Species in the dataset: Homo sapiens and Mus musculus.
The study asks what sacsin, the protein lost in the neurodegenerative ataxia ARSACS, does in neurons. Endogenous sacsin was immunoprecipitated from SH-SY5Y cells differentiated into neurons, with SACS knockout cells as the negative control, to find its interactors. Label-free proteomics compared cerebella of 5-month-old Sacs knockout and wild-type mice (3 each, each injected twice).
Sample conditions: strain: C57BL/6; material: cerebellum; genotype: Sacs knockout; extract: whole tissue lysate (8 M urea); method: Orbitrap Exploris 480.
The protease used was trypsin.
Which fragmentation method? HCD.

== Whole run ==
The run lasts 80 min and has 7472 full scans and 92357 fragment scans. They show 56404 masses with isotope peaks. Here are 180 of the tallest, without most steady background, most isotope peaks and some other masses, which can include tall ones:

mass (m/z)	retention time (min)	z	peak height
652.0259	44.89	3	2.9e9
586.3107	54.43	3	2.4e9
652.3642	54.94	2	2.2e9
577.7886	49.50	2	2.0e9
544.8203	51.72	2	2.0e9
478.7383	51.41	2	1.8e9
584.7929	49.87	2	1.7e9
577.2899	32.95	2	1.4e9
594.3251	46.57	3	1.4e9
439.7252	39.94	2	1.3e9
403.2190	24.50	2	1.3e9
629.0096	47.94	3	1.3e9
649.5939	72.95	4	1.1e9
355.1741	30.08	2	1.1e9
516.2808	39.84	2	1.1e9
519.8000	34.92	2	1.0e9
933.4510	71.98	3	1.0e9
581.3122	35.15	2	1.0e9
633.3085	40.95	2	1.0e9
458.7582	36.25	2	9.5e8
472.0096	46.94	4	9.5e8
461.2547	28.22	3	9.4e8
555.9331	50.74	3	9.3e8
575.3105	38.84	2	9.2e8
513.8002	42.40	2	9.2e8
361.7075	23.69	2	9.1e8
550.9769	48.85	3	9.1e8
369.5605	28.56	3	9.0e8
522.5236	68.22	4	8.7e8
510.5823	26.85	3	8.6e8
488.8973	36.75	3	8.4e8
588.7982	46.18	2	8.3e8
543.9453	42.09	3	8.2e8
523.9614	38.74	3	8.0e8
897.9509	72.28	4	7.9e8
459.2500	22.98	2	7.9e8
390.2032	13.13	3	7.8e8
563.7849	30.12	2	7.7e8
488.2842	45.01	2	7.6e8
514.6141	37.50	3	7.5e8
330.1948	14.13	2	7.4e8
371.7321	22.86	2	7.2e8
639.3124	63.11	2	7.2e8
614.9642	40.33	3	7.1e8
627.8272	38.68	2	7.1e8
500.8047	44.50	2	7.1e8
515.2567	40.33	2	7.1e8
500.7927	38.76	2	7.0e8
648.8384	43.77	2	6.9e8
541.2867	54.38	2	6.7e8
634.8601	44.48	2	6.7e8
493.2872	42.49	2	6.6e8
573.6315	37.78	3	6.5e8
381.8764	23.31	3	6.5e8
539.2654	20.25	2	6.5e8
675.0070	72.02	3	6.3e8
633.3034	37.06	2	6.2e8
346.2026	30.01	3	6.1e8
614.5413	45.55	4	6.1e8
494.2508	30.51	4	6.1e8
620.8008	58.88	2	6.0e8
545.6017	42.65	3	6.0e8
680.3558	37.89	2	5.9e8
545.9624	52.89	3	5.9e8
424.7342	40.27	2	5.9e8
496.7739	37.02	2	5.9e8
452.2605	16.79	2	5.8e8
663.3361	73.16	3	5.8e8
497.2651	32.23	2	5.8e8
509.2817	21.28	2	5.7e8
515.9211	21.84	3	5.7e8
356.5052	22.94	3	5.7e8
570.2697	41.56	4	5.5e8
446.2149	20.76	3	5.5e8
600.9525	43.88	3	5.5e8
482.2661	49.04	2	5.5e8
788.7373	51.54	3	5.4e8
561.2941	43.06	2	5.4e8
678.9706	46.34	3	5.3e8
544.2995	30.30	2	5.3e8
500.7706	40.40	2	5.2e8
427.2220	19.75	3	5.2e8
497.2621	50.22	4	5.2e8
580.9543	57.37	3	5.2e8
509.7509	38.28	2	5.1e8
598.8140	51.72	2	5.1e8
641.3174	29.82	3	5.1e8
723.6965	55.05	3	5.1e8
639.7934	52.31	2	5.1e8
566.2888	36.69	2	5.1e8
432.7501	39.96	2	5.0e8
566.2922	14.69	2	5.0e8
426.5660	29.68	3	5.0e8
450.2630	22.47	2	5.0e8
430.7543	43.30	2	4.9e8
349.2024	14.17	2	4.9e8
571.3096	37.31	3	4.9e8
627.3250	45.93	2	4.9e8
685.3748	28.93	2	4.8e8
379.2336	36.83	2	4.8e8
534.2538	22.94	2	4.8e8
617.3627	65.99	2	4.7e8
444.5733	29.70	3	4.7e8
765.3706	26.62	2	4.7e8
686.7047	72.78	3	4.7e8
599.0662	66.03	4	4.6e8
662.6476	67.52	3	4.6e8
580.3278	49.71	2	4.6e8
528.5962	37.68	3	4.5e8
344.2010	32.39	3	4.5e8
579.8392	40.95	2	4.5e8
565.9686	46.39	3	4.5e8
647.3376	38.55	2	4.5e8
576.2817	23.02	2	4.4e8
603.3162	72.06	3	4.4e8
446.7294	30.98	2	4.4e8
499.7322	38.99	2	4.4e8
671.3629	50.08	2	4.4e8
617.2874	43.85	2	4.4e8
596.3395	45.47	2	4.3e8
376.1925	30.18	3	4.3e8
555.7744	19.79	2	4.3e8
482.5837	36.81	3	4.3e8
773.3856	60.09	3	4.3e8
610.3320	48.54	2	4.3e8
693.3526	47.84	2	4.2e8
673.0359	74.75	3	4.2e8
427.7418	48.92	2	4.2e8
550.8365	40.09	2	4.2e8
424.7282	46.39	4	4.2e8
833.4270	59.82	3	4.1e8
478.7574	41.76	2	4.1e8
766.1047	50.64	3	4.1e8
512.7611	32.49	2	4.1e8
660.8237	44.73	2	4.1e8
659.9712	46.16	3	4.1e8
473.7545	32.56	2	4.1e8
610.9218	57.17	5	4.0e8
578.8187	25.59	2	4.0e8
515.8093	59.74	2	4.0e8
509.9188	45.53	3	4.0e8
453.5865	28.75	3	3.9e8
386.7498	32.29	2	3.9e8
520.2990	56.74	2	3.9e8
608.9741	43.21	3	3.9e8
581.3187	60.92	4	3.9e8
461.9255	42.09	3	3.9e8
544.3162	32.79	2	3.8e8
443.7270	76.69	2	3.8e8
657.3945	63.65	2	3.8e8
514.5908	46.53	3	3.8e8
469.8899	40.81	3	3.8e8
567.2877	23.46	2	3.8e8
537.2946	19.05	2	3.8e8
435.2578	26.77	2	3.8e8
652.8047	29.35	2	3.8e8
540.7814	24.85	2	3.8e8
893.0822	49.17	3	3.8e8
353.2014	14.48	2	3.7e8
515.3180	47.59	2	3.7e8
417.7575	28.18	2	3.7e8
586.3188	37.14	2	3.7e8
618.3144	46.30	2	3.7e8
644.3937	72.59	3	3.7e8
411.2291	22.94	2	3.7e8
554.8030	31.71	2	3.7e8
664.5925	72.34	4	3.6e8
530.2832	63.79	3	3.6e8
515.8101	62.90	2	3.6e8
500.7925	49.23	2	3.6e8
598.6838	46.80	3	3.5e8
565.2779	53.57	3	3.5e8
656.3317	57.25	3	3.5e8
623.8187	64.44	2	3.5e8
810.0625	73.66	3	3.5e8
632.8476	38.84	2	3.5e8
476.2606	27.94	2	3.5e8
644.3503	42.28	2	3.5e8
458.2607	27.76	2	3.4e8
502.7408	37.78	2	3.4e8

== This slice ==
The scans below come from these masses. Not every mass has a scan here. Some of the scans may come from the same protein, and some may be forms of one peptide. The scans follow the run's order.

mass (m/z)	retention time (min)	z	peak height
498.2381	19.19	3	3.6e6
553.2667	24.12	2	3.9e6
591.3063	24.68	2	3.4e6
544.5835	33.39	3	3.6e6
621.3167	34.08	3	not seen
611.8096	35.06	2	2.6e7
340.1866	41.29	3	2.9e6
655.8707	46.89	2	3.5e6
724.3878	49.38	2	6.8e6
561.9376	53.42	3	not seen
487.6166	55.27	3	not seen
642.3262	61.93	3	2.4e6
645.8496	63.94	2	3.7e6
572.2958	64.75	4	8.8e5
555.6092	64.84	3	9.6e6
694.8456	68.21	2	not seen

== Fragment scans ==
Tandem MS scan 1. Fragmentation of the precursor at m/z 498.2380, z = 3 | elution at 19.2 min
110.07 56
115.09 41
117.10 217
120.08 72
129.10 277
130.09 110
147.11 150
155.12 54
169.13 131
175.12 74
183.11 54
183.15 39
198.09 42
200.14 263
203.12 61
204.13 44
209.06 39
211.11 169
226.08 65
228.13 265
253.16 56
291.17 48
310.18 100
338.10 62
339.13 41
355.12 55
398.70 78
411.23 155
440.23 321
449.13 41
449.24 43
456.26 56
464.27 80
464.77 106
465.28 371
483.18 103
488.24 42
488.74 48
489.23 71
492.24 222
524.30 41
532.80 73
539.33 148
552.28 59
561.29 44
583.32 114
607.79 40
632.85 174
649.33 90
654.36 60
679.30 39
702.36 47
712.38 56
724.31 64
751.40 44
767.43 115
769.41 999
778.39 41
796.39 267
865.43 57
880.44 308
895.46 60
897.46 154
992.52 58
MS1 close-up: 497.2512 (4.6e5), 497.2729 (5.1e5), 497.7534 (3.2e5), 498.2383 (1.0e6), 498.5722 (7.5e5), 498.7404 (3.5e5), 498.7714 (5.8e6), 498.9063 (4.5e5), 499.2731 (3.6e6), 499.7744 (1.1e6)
Assignment: QNEEPVFSRDGSK (confidence 0.99)
Assigned peaks: immonium F 120.08 | y1-H2O 129.10 | y1-NH3 130.09 | y1 147.11 | b2-NH3 226.08 | y3 291.17 | b3-NH3 355.12 | y7++ 398.70 | b4-H2O 483.18 | y9-NH3++ 488.24 | p-H2O+++ 492.24 | y10-H2O++ 552.28 | y10++ 561.29 | y6 649.33 | b6-H2O 679.30 | int PVFSRD 702.36 | y7-H2O 778.39 | y7 796.39 | y8 895.46 | y9 992.52

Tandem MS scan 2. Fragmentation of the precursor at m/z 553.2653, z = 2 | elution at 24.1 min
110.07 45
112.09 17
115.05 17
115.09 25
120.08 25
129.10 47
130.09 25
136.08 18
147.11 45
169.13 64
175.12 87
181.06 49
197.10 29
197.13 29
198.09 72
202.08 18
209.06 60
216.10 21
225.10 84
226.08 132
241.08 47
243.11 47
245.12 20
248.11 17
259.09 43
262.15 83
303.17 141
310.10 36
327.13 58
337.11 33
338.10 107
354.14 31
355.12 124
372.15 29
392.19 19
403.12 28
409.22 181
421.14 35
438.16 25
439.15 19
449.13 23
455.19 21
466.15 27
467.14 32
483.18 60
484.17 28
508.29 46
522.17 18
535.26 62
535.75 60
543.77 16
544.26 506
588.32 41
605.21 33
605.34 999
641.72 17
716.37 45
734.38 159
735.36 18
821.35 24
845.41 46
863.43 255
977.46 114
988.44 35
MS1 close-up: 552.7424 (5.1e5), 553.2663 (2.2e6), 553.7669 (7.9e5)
Relative to scan 1, this peptide measures about 387.18 Da lighter. Moved by the same mass: that scan's y6 to 262.15 (y2 here), y7 to 409.22 (y3 here), y8 to 508.29 (y4 here), y9 to 605.34 (y5 here).
Assignment: QNEEPVFSR (confidence 0.99)
Assigned peaks: immonium R-NH3 112.09 | immonium F 120.08 | int PV-CO 169.13 | y1 175.12 | int PV 197.13 | b2-H2O 225.10 | b2-NH3 226.08 | int EE-H2O 241.08 | b2 243.11 | y2-NH3 245.12 | int EE 259.09 | y2 262.15 | y5++ 303.17 | b3-H2O 354.14 | b3-NH3 355.12 | b3 372.15 | y3-NH3 392.19 | y3 409.22 | b4-H2O 483.18 | b4-NH3 484.17 | y4 508.29 | p-H2O++ 544.26 | y5-NH3 588.32 | y5 605.34 | y6-H2O 716.37 | y6 734.38 | y7-H2O 845.41 | y7 863.43 | y8 977.46

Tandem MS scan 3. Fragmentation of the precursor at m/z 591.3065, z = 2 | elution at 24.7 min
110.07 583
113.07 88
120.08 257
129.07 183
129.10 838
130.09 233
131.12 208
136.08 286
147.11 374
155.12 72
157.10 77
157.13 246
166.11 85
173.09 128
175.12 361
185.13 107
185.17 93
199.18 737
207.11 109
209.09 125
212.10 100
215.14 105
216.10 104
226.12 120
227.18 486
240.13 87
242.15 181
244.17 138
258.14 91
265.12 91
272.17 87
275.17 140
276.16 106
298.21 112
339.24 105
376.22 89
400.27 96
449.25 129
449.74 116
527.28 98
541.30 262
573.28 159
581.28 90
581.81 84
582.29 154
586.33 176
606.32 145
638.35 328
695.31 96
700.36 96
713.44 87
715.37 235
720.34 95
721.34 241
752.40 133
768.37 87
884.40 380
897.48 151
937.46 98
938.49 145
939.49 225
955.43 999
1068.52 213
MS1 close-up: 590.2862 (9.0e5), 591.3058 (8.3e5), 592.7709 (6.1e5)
Assignment: ILAYDETTQK (confidence 0.99)
Assigned peaks: y1-H2O 129.10 | y1-NH3 130.09 | immonium Y 136.08 | y1 147.11 | a2 199.18 | b2 227.18 | y2-NH3 258.14 | y2 275.17 | b3 298.21 | y3 376.22 | y6 721.34 | y7 884.40 | y8 955.43 | y9 1068.52

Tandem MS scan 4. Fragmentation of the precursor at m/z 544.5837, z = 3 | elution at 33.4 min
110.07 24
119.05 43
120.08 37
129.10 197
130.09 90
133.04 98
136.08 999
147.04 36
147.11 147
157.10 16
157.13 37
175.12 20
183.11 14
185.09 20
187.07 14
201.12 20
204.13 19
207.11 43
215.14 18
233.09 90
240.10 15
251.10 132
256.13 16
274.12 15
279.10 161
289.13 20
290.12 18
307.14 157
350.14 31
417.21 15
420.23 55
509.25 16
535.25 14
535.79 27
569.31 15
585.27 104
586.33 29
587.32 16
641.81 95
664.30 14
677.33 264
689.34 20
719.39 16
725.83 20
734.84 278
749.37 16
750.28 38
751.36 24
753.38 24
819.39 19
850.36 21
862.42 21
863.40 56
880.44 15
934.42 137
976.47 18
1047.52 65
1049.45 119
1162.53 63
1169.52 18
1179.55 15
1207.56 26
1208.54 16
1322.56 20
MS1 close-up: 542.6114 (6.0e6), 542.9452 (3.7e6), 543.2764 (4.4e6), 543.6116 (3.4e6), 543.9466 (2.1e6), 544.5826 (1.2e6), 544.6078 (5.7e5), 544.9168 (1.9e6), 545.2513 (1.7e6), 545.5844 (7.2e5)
Assignment: YDAIYRGEEDLC[Carbamidomethyl]K (confidence 0.99)
Assigned peaks: y1-H2O 129.10 | y1-NH3 130.09 | immonium C(cam) 133.04 | immonium Y 136.08 | y1 147.11 | int DA 187.07 | a2 251.10 | int LC[Carbamidomethyl] 274.12 | b2 279.10 | y2-H2O 289.13 | y2-NH3 290.12 | y2 307.14 | b3 350.14 | y3 420.23 | y4 535.25 | y9++ 585.27 | y10++ 641.81 | y5 664.30 | y11++ 677.33 | y12-H2O++ 725.83 | y12++ 734.84 | y7 850.36 | y9 1169.52

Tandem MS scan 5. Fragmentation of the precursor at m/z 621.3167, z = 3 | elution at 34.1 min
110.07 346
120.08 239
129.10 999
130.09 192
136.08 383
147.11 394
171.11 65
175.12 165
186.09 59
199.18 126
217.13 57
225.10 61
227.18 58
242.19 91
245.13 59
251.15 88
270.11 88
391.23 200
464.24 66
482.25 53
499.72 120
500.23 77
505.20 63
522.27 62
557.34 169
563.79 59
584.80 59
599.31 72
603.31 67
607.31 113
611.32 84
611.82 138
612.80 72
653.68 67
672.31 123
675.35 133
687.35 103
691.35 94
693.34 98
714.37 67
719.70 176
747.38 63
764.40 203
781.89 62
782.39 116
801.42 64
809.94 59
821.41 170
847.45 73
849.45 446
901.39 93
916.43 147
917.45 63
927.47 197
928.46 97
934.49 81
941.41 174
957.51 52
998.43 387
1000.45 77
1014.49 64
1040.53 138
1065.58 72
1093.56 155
Assignment: GGALHADAQLYADRFQK with an M+1 precursor (confidence 0.99)
Assigned peaks: immonium H 110.07 | immonium F 120.08 | y1-H2O 129.10 | y1-NH3 130.09 | immonium Y 136.08 | y1 147.11 | b3 186.09 | b6-H2O++ 245.13 | y7++ 464.24 | b12++ 584.80 | y10-H2O++ 611.32 | y10-NH3++ 611.82 | y5-H2O 675.35 | b8 693.34 | y6-NH3 747.38 | y6 764.40 | y13++ 781.89 | y13++ 13C 782.39 | b9 821.41 | b10-NH3 917.45 | y7 927.47 | b10 934.49

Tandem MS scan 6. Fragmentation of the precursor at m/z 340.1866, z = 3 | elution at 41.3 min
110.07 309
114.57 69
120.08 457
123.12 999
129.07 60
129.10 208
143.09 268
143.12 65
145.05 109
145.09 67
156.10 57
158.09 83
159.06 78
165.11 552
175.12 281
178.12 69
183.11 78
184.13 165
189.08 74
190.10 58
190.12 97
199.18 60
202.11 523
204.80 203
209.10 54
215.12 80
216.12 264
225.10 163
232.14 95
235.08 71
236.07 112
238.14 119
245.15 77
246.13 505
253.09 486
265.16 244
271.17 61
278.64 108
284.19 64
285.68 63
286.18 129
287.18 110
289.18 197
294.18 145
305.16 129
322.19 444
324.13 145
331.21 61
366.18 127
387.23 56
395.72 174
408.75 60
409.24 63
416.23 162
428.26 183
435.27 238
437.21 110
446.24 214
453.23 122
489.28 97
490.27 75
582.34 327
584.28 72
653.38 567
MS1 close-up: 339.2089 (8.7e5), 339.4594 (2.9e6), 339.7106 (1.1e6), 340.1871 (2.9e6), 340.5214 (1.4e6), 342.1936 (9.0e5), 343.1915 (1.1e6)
Assignment: LDHAFLFR (confidence 0.99)
Assigned peaks: immonium H 110.07 | immonium F 120.08 | y1-NH3 158.09 | y1 175.12 | y2-NH3 305.16 | y2 322.19 | int DHA 324.13 | b3 366.18 | y6++ 395.72 | y3 435.27 | b4 437.21 | y7++ 453.23 | y4 582.34 | b5 584.28 | y5 653.38

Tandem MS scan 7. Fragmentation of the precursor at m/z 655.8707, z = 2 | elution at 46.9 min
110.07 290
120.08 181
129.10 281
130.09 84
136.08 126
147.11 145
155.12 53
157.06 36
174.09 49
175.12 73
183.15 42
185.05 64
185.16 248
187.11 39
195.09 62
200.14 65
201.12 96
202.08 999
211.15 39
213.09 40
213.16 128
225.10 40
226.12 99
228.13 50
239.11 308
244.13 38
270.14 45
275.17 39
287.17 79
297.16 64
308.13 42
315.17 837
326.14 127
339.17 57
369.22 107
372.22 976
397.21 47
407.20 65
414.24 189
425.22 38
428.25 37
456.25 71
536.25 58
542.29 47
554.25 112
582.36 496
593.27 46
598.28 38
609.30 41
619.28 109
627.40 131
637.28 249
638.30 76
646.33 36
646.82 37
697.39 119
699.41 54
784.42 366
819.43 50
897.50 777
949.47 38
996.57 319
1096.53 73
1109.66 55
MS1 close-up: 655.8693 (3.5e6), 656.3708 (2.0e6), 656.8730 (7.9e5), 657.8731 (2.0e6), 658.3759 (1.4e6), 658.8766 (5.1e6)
Assignment: SNLVISDPIPGAK (confidence 0.99)
Assigned peaks: y1-H2O 129.10 | y1-NH3 130.09 | y1 147.11 | a2 174.09 | int PI-CO 183.15 | b2-NH3 185.05 | int LV-CO 185.16 | y2-H2O 200.14 | y2-NH3 201.12 | b2 202.08 | int PI 211.15 | int DP 213.09 | int LV 213.16 | int PGA 226.12 | int NL 228.13 | y3 275.17 | a3 287.17 | b3-H2O 297.16 | b3 315.17 | y4 372.22 | b4-NH3 397.21 | b4 414.24 | y6 582.36 | y7 697.39 | y8 784.42 | y9 897.50 | y10 996.57 | y11 1109.66

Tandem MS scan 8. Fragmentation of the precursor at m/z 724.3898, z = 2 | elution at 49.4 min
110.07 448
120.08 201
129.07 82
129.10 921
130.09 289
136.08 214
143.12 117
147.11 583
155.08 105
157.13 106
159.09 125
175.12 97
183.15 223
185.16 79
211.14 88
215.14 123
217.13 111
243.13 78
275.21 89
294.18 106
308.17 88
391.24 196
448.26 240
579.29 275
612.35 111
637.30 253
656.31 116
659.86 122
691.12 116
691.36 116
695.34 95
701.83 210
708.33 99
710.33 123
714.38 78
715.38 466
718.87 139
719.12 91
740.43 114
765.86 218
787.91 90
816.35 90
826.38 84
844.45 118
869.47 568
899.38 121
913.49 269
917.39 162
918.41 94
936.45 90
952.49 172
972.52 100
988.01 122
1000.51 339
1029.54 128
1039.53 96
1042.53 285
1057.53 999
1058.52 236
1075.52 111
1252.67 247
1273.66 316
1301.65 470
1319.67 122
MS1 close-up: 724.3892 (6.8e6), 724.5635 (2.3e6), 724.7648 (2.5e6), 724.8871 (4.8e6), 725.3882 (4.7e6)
Assignment: ELIREVEMGPFK (confidence 0.90)
Assigned peaks: immonium F 120.08 | y1-H2O 129.10 | y1-NH3 130.09 | y1 147.11 | int GP 155.08 | a2 215.14 | b2 243.13 | y2 294.18 | y3 391.24 | y4 448.26 | y5 579.29 | y11++ 659.86 | y6 708.33 | p-H2O++ 715.38 | b6 740.43 | b7 869.47 | y8 936.45 | a8 972.52 | b8 1000.51 | a9 1029.54 | b9-H2O 1039.53 | b9 1057.53 | y9-NH3 1075.52 | a11 1273.66 | b11 1301.65
Likely interfering peptide: VAHSFNC[Carbamidomethyl]TPIEGMLSHQLK (3+, m/z 723.69): b3 308.17 | y5 612.35 | b6 656.31 | b7 816.35 | y8 913.49 | b8 917.39 | y9 1042.53 | y11 1252.67

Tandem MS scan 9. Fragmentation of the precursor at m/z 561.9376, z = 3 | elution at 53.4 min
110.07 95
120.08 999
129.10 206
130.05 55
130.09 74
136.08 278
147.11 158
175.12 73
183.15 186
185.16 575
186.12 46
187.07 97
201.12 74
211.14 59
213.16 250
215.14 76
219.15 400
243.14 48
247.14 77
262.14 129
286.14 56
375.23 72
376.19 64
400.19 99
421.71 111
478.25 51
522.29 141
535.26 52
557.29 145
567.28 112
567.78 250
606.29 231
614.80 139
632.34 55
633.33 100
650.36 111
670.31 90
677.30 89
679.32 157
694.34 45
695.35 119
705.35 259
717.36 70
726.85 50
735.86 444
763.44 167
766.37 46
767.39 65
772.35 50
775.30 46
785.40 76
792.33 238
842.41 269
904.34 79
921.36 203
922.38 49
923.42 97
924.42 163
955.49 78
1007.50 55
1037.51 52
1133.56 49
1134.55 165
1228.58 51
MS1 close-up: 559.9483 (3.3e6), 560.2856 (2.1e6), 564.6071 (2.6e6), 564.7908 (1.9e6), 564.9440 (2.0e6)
Assignment: [Acetyl]-SRNYNDELQFLDK (confidence 0.99)
Assigned peaks: immonium F 120.08 | y1-H2O 129.10 | b1 130.05 | y1-NH3 130.09 | immonium Y 136.08 | y1 147.11 | y2 262.14 | y3 375.23 | b3 400.19 | y4 522.29 | y5-H2O 632.34 | y5-NH3 633.33 | y5 650.36 | b5 677.30 | y6 763.44 | b6-NH3 775.30 | b6 792.33 | b7-NH3 904.34 | b7 921.36 | y8 1007.50

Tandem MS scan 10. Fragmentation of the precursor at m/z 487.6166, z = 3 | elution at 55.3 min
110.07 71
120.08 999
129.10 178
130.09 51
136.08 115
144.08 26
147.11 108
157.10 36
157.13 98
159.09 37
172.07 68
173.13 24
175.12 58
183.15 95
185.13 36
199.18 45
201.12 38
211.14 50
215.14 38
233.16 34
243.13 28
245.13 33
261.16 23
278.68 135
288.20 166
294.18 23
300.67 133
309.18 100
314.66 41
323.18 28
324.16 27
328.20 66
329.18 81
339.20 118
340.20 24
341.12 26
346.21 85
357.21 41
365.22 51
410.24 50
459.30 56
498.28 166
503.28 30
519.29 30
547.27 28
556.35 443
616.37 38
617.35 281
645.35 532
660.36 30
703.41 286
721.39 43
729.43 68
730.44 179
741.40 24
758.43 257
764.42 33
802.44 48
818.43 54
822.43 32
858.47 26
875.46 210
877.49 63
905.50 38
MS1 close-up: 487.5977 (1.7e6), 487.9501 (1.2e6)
Assignment: ARGVNFLFPIQAK (confidence 0.99)
Assigned peaks: immonium F 120.08 | y1-H2O 129.10 | y1-NH3 130.09 | y1 147.11 | int GV 157.10 | int PI-CO 183.15 | y2-NH3 201.12 | int PI 211.14 | int FL-CO 233.16 | int FP 245.13 | int FL 261.16 | y5++ 278.68 | b6-NH3++ 314.66 | b6++ 323.18 | y3-H2O 328.20 | y3-NH3 329.18 | int PIQ 339.20 | y3 346.21 | int PIQA 410.24 | y4 459.30 | b5 498.28 | y5 556.35 | y11++ 617.35 | b6 645.35 | y6 703.41 | a7 730.44 | b7-NH3 741.40 | b7 758.43 | b8 905.50

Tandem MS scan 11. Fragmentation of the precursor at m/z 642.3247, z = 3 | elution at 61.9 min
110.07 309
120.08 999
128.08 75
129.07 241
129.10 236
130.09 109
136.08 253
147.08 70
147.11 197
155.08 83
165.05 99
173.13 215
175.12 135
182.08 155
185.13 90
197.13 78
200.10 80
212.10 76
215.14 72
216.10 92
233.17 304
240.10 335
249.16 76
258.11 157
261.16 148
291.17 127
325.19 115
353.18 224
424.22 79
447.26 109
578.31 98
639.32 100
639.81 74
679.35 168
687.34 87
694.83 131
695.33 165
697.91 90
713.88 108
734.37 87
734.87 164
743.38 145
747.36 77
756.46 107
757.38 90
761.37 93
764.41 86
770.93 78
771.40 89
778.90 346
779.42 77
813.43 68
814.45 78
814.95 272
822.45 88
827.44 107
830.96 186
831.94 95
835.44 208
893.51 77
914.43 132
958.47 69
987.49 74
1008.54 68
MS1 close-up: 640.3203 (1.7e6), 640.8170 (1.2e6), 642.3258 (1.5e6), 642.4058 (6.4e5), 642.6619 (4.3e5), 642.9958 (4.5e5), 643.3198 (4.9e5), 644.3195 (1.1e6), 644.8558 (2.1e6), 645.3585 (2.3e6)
Assignment: [Glu->pyro-Glu]-EQLAQAM[Oxidation]FDHIPVGVGSK (confidence 0.50)
Assigned peaks: immonium H 110.07 | immonium F 120.08 | y1-H2O 129.10 | y1-NH3 130.09 | y1 147.11 | a2 212.10 | b2 240.10 | y3 291.17 | a3 325.19 | b3 353.18 | b4 424.22 | y5 447.26 | y11++ 578.31 | y13++ 687.34 | y8 756.46 | y9 893.51 | y10 1008.54

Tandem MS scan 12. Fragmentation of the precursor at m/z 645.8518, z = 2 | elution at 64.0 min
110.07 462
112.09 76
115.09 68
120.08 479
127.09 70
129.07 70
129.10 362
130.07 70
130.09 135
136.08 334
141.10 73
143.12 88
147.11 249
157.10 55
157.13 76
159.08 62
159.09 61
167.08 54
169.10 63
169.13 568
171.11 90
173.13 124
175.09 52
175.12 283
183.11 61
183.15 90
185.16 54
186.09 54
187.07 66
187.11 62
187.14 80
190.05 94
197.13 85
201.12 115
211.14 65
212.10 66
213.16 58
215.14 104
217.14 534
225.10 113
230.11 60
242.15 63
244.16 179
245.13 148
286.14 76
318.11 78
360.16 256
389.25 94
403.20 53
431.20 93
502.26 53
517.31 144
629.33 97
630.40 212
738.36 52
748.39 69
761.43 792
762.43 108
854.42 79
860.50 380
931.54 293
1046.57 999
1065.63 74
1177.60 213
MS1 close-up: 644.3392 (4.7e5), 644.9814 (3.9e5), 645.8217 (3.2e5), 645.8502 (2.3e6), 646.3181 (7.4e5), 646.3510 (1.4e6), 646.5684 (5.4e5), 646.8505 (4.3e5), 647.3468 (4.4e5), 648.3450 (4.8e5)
Assignment: LMDAVMLQLTR (confidence 0.90)
Assigned peaks: immonium R-NH3 112.09 | int AV-CO 143.12 | int DA-CO 159.08 | int AV 171.11 | y1 175.12 | int DA 187.07 | int LT-CO 187.14 | int LT-H2O 197.13 | int LT 215.14 | a2 217.14 | int LQ 242.15 | b2 245.13 | int DAV 286.14 | int MDA 318.11 | b3 360.16 | y3 389.25 | a4 403.20 | b4 431.20 | y4 517.31 | y5 630.40 | y6 761.43 | y7 860.50 | y8 931.54 | y9 1046.57 | y10 1177.60

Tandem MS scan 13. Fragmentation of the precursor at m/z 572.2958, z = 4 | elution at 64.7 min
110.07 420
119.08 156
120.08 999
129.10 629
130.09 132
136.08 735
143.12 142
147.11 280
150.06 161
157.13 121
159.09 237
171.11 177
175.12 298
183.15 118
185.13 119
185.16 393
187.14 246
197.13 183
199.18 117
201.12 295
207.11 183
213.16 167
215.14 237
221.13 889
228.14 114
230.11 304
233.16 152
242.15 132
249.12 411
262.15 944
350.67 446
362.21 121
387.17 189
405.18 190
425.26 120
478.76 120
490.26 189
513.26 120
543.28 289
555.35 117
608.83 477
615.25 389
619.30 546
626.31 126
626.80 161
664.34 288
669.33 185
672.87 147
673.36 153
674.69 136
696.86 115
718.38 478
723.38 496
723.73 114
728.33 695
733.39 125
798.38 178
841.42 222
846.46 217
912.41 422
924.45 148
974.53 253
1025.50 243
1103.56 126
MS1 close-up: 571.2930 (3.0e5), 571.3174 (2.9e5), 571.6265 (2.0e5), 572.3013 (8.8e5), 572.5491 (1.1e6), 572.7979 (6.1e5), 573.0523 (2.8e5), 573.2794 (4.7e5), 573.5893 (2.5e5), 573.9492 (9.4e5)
Assignment: SFHNELLTQLEQKVELDSR (confidence 0.99)
Assigned peaks: immonium H 110.07 | immonium F 120.08 | y1 175.12 | int LT-CO 187.14 | int LT-H2O 197.13 | a2 207.11 | int LT 215.14 | int TQ 230.11 | int QL 242.15 | y2 262.15 | y8-H2O++ 478.76 | y4 490.26 | y9-H2O++ 543.28 | y10++ 608.83 | b5 615.25 | y5 619.30 | y11-NH3++ 664.34 | y11++ 672.87 | y6 718.38 | y12++ 723.38 | b6 728.33 | b7 841.42 | y7 846.46 | b8-H2O 924.45 | y8 974.53 | y9 1103.56

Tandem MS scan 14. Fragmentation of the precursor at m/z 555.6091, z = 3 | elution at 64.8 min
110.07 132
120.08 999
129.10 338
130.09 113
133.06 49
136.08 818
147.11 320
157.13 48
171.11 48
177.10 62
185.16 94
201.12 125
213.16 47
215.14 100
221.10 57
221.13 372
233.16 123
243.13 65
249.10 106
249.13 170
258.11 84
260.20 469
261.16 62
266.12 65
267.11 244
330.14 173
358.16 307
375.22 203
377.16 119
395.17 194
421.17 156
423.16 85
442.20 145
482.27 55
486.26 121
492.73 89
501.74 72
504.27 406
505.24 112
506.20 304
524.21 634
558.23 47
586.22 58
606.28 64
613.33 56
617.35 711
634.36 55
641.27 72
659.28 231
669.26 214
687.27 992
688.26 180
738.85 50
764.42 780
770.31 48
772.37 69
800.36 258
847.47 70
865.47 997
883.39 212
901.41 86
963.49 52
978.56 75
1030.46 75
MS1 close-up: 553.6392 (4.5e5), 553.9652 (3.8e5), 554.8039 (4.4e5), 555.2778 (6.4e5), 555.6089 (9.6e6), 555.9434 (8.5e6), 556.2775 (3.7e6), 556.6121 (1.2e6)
Assignment: EHQEYITFLEDLK (confidence 0.99)
Assigned peaks: immonium H 110.07 | immonium F 120.08 | y1-H2O 129.10 | y1-NH3 130.09 | immonium Y 136.08 | y1 147.11 | int IT 215.14 | int FL-CO 233.16 | int LE 243.13 | b2-H2O 249.10 | int QE 258.11 | y2 260.20 | int FL 261.16 | int HQ 266.12 | b2 267.11 | int LED 358.16 | y3 375.22 | b3-H2O 377.16 | b3 395.17 | int QEY 421.17 | b7-H2O++ 442.20 | y4-H2O 486.26 | y4 504.27 | b4-H2O 506.20 | b4 524.21 | int HQEY 558.23 | y5 617.35 | a5 659.28 | b5-H2O 669.26 | b5 687.27 | y6 764.42 | a6 772.37 | b6 800.36 | y7-H2O 847.47 | y7 865.47 | b7-H2O 883.39 | b7 901.41 | y8 978.56 | b8-H2O 1030.46

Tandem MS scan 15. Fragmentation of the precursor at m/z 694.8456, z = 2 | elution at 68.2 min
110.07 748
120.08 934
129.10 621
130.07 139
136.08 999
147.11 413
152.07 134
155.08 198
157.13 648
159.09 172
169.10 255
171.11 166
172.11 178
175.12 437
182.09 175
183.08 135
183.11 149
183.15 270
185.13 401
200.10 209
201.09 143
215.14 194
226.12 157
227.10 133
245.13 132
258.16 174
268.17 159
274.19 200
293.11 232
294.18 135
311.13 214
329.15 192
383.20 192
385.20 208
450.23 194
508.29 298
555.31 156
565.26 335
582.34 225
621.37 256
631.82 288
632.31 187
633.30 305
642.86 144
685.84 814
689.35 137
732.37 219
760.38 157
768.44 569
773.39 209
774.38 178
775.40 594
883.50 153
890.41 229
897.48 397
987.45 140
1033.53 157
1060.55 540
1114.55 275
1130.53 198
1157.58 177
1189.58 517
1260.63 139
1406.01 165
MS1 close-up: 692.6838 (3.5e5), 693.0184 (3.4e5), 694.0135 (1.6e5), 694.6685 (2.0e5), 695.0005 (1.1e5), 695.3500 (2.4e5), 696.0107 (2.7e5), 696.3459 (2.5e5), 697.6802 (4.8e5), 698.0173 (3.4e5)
Assignment: QAEYEFLSFVR (confidence 0.99)
Assigned peaks: immonium F 120.08 | immonium Y 136.08 | a2 172.11 | y1 175.12 | b2-H2O 182.09 | b2-NH3 183.08 | b2 200.10 | y2 274.19 | b3-H2O 311.13 | b3 329.15 | y4 508.29 | y5 621.37 | p-H2O++ 685.84 | y6 768.44 | y7 897.48 | y8 1060.55 | y9 1189.58 | y10 1260.63

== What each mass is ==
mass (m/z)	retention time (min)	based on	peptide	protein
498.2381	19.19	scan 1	QNEEPVFSRDGSK	Dpp10
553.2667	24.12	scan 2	QNEEPVFSR	Dpp10
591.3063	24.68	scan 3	ILAYDETTQK	Dpp10
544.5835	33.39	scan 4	YDAIYRGEEDLC[Carbamidomethyl]K	Cadps2
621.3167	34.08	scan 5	GGALHADAQLYADRFQK with an M+1 precursor	Cadps2
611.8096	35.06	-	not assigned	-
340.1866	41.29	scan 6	LDHAFLFR	Cadps2
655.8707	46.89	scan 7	SNLVISDPIPGAK	Baiap2
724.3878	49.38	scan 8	ELIREVEMGPFK	Cand1
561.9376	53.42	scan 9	[Acetyl]-SRNYNDELQFLDK	Rtcb
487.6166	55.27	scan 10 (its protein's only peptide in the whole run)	ARGVNFLFPIQAK	Ddx21 (rests on one peptide)
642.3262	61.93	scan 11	[Glu->pyro-Glu]-EQLAQAM[Oxidation]FDHIPVGVGSK (uncertain)	Rtcb, if the peptide is right
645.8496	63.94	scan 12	LMDAVMLQLTR	Rogdi
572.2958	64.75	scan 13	SFHNELLTQLEQKVELDSR	Baiap2
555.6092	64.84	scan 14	EHQEYITFLEDLK	C1qbp
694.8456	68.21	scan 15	QAEYEFLSFVR	Rexo2

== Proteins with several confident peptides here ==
- Scans 1, 2 and 3: 3 peptides of Inactive dipeptidyl peptidase 10 (Dpp10, Q6NXK7). These scans cover residues 372-384 and 429-438 of its 797 residues.
- Scans 4, 5 and 6: 3 peptides of Calcium-dependent secretion activator 2 (Cadps2, Q8BYR5). These scans cover residues 210-222, 612-628 and 642-649 of its 1297 residues.
- Scans 7 and 13: 2 peptides of BAR/IMD domain-containing adapter protein 2 (Baiap2, Q8BKX1). These scans cover residues 96-114 and 264-276 of its 535 residues.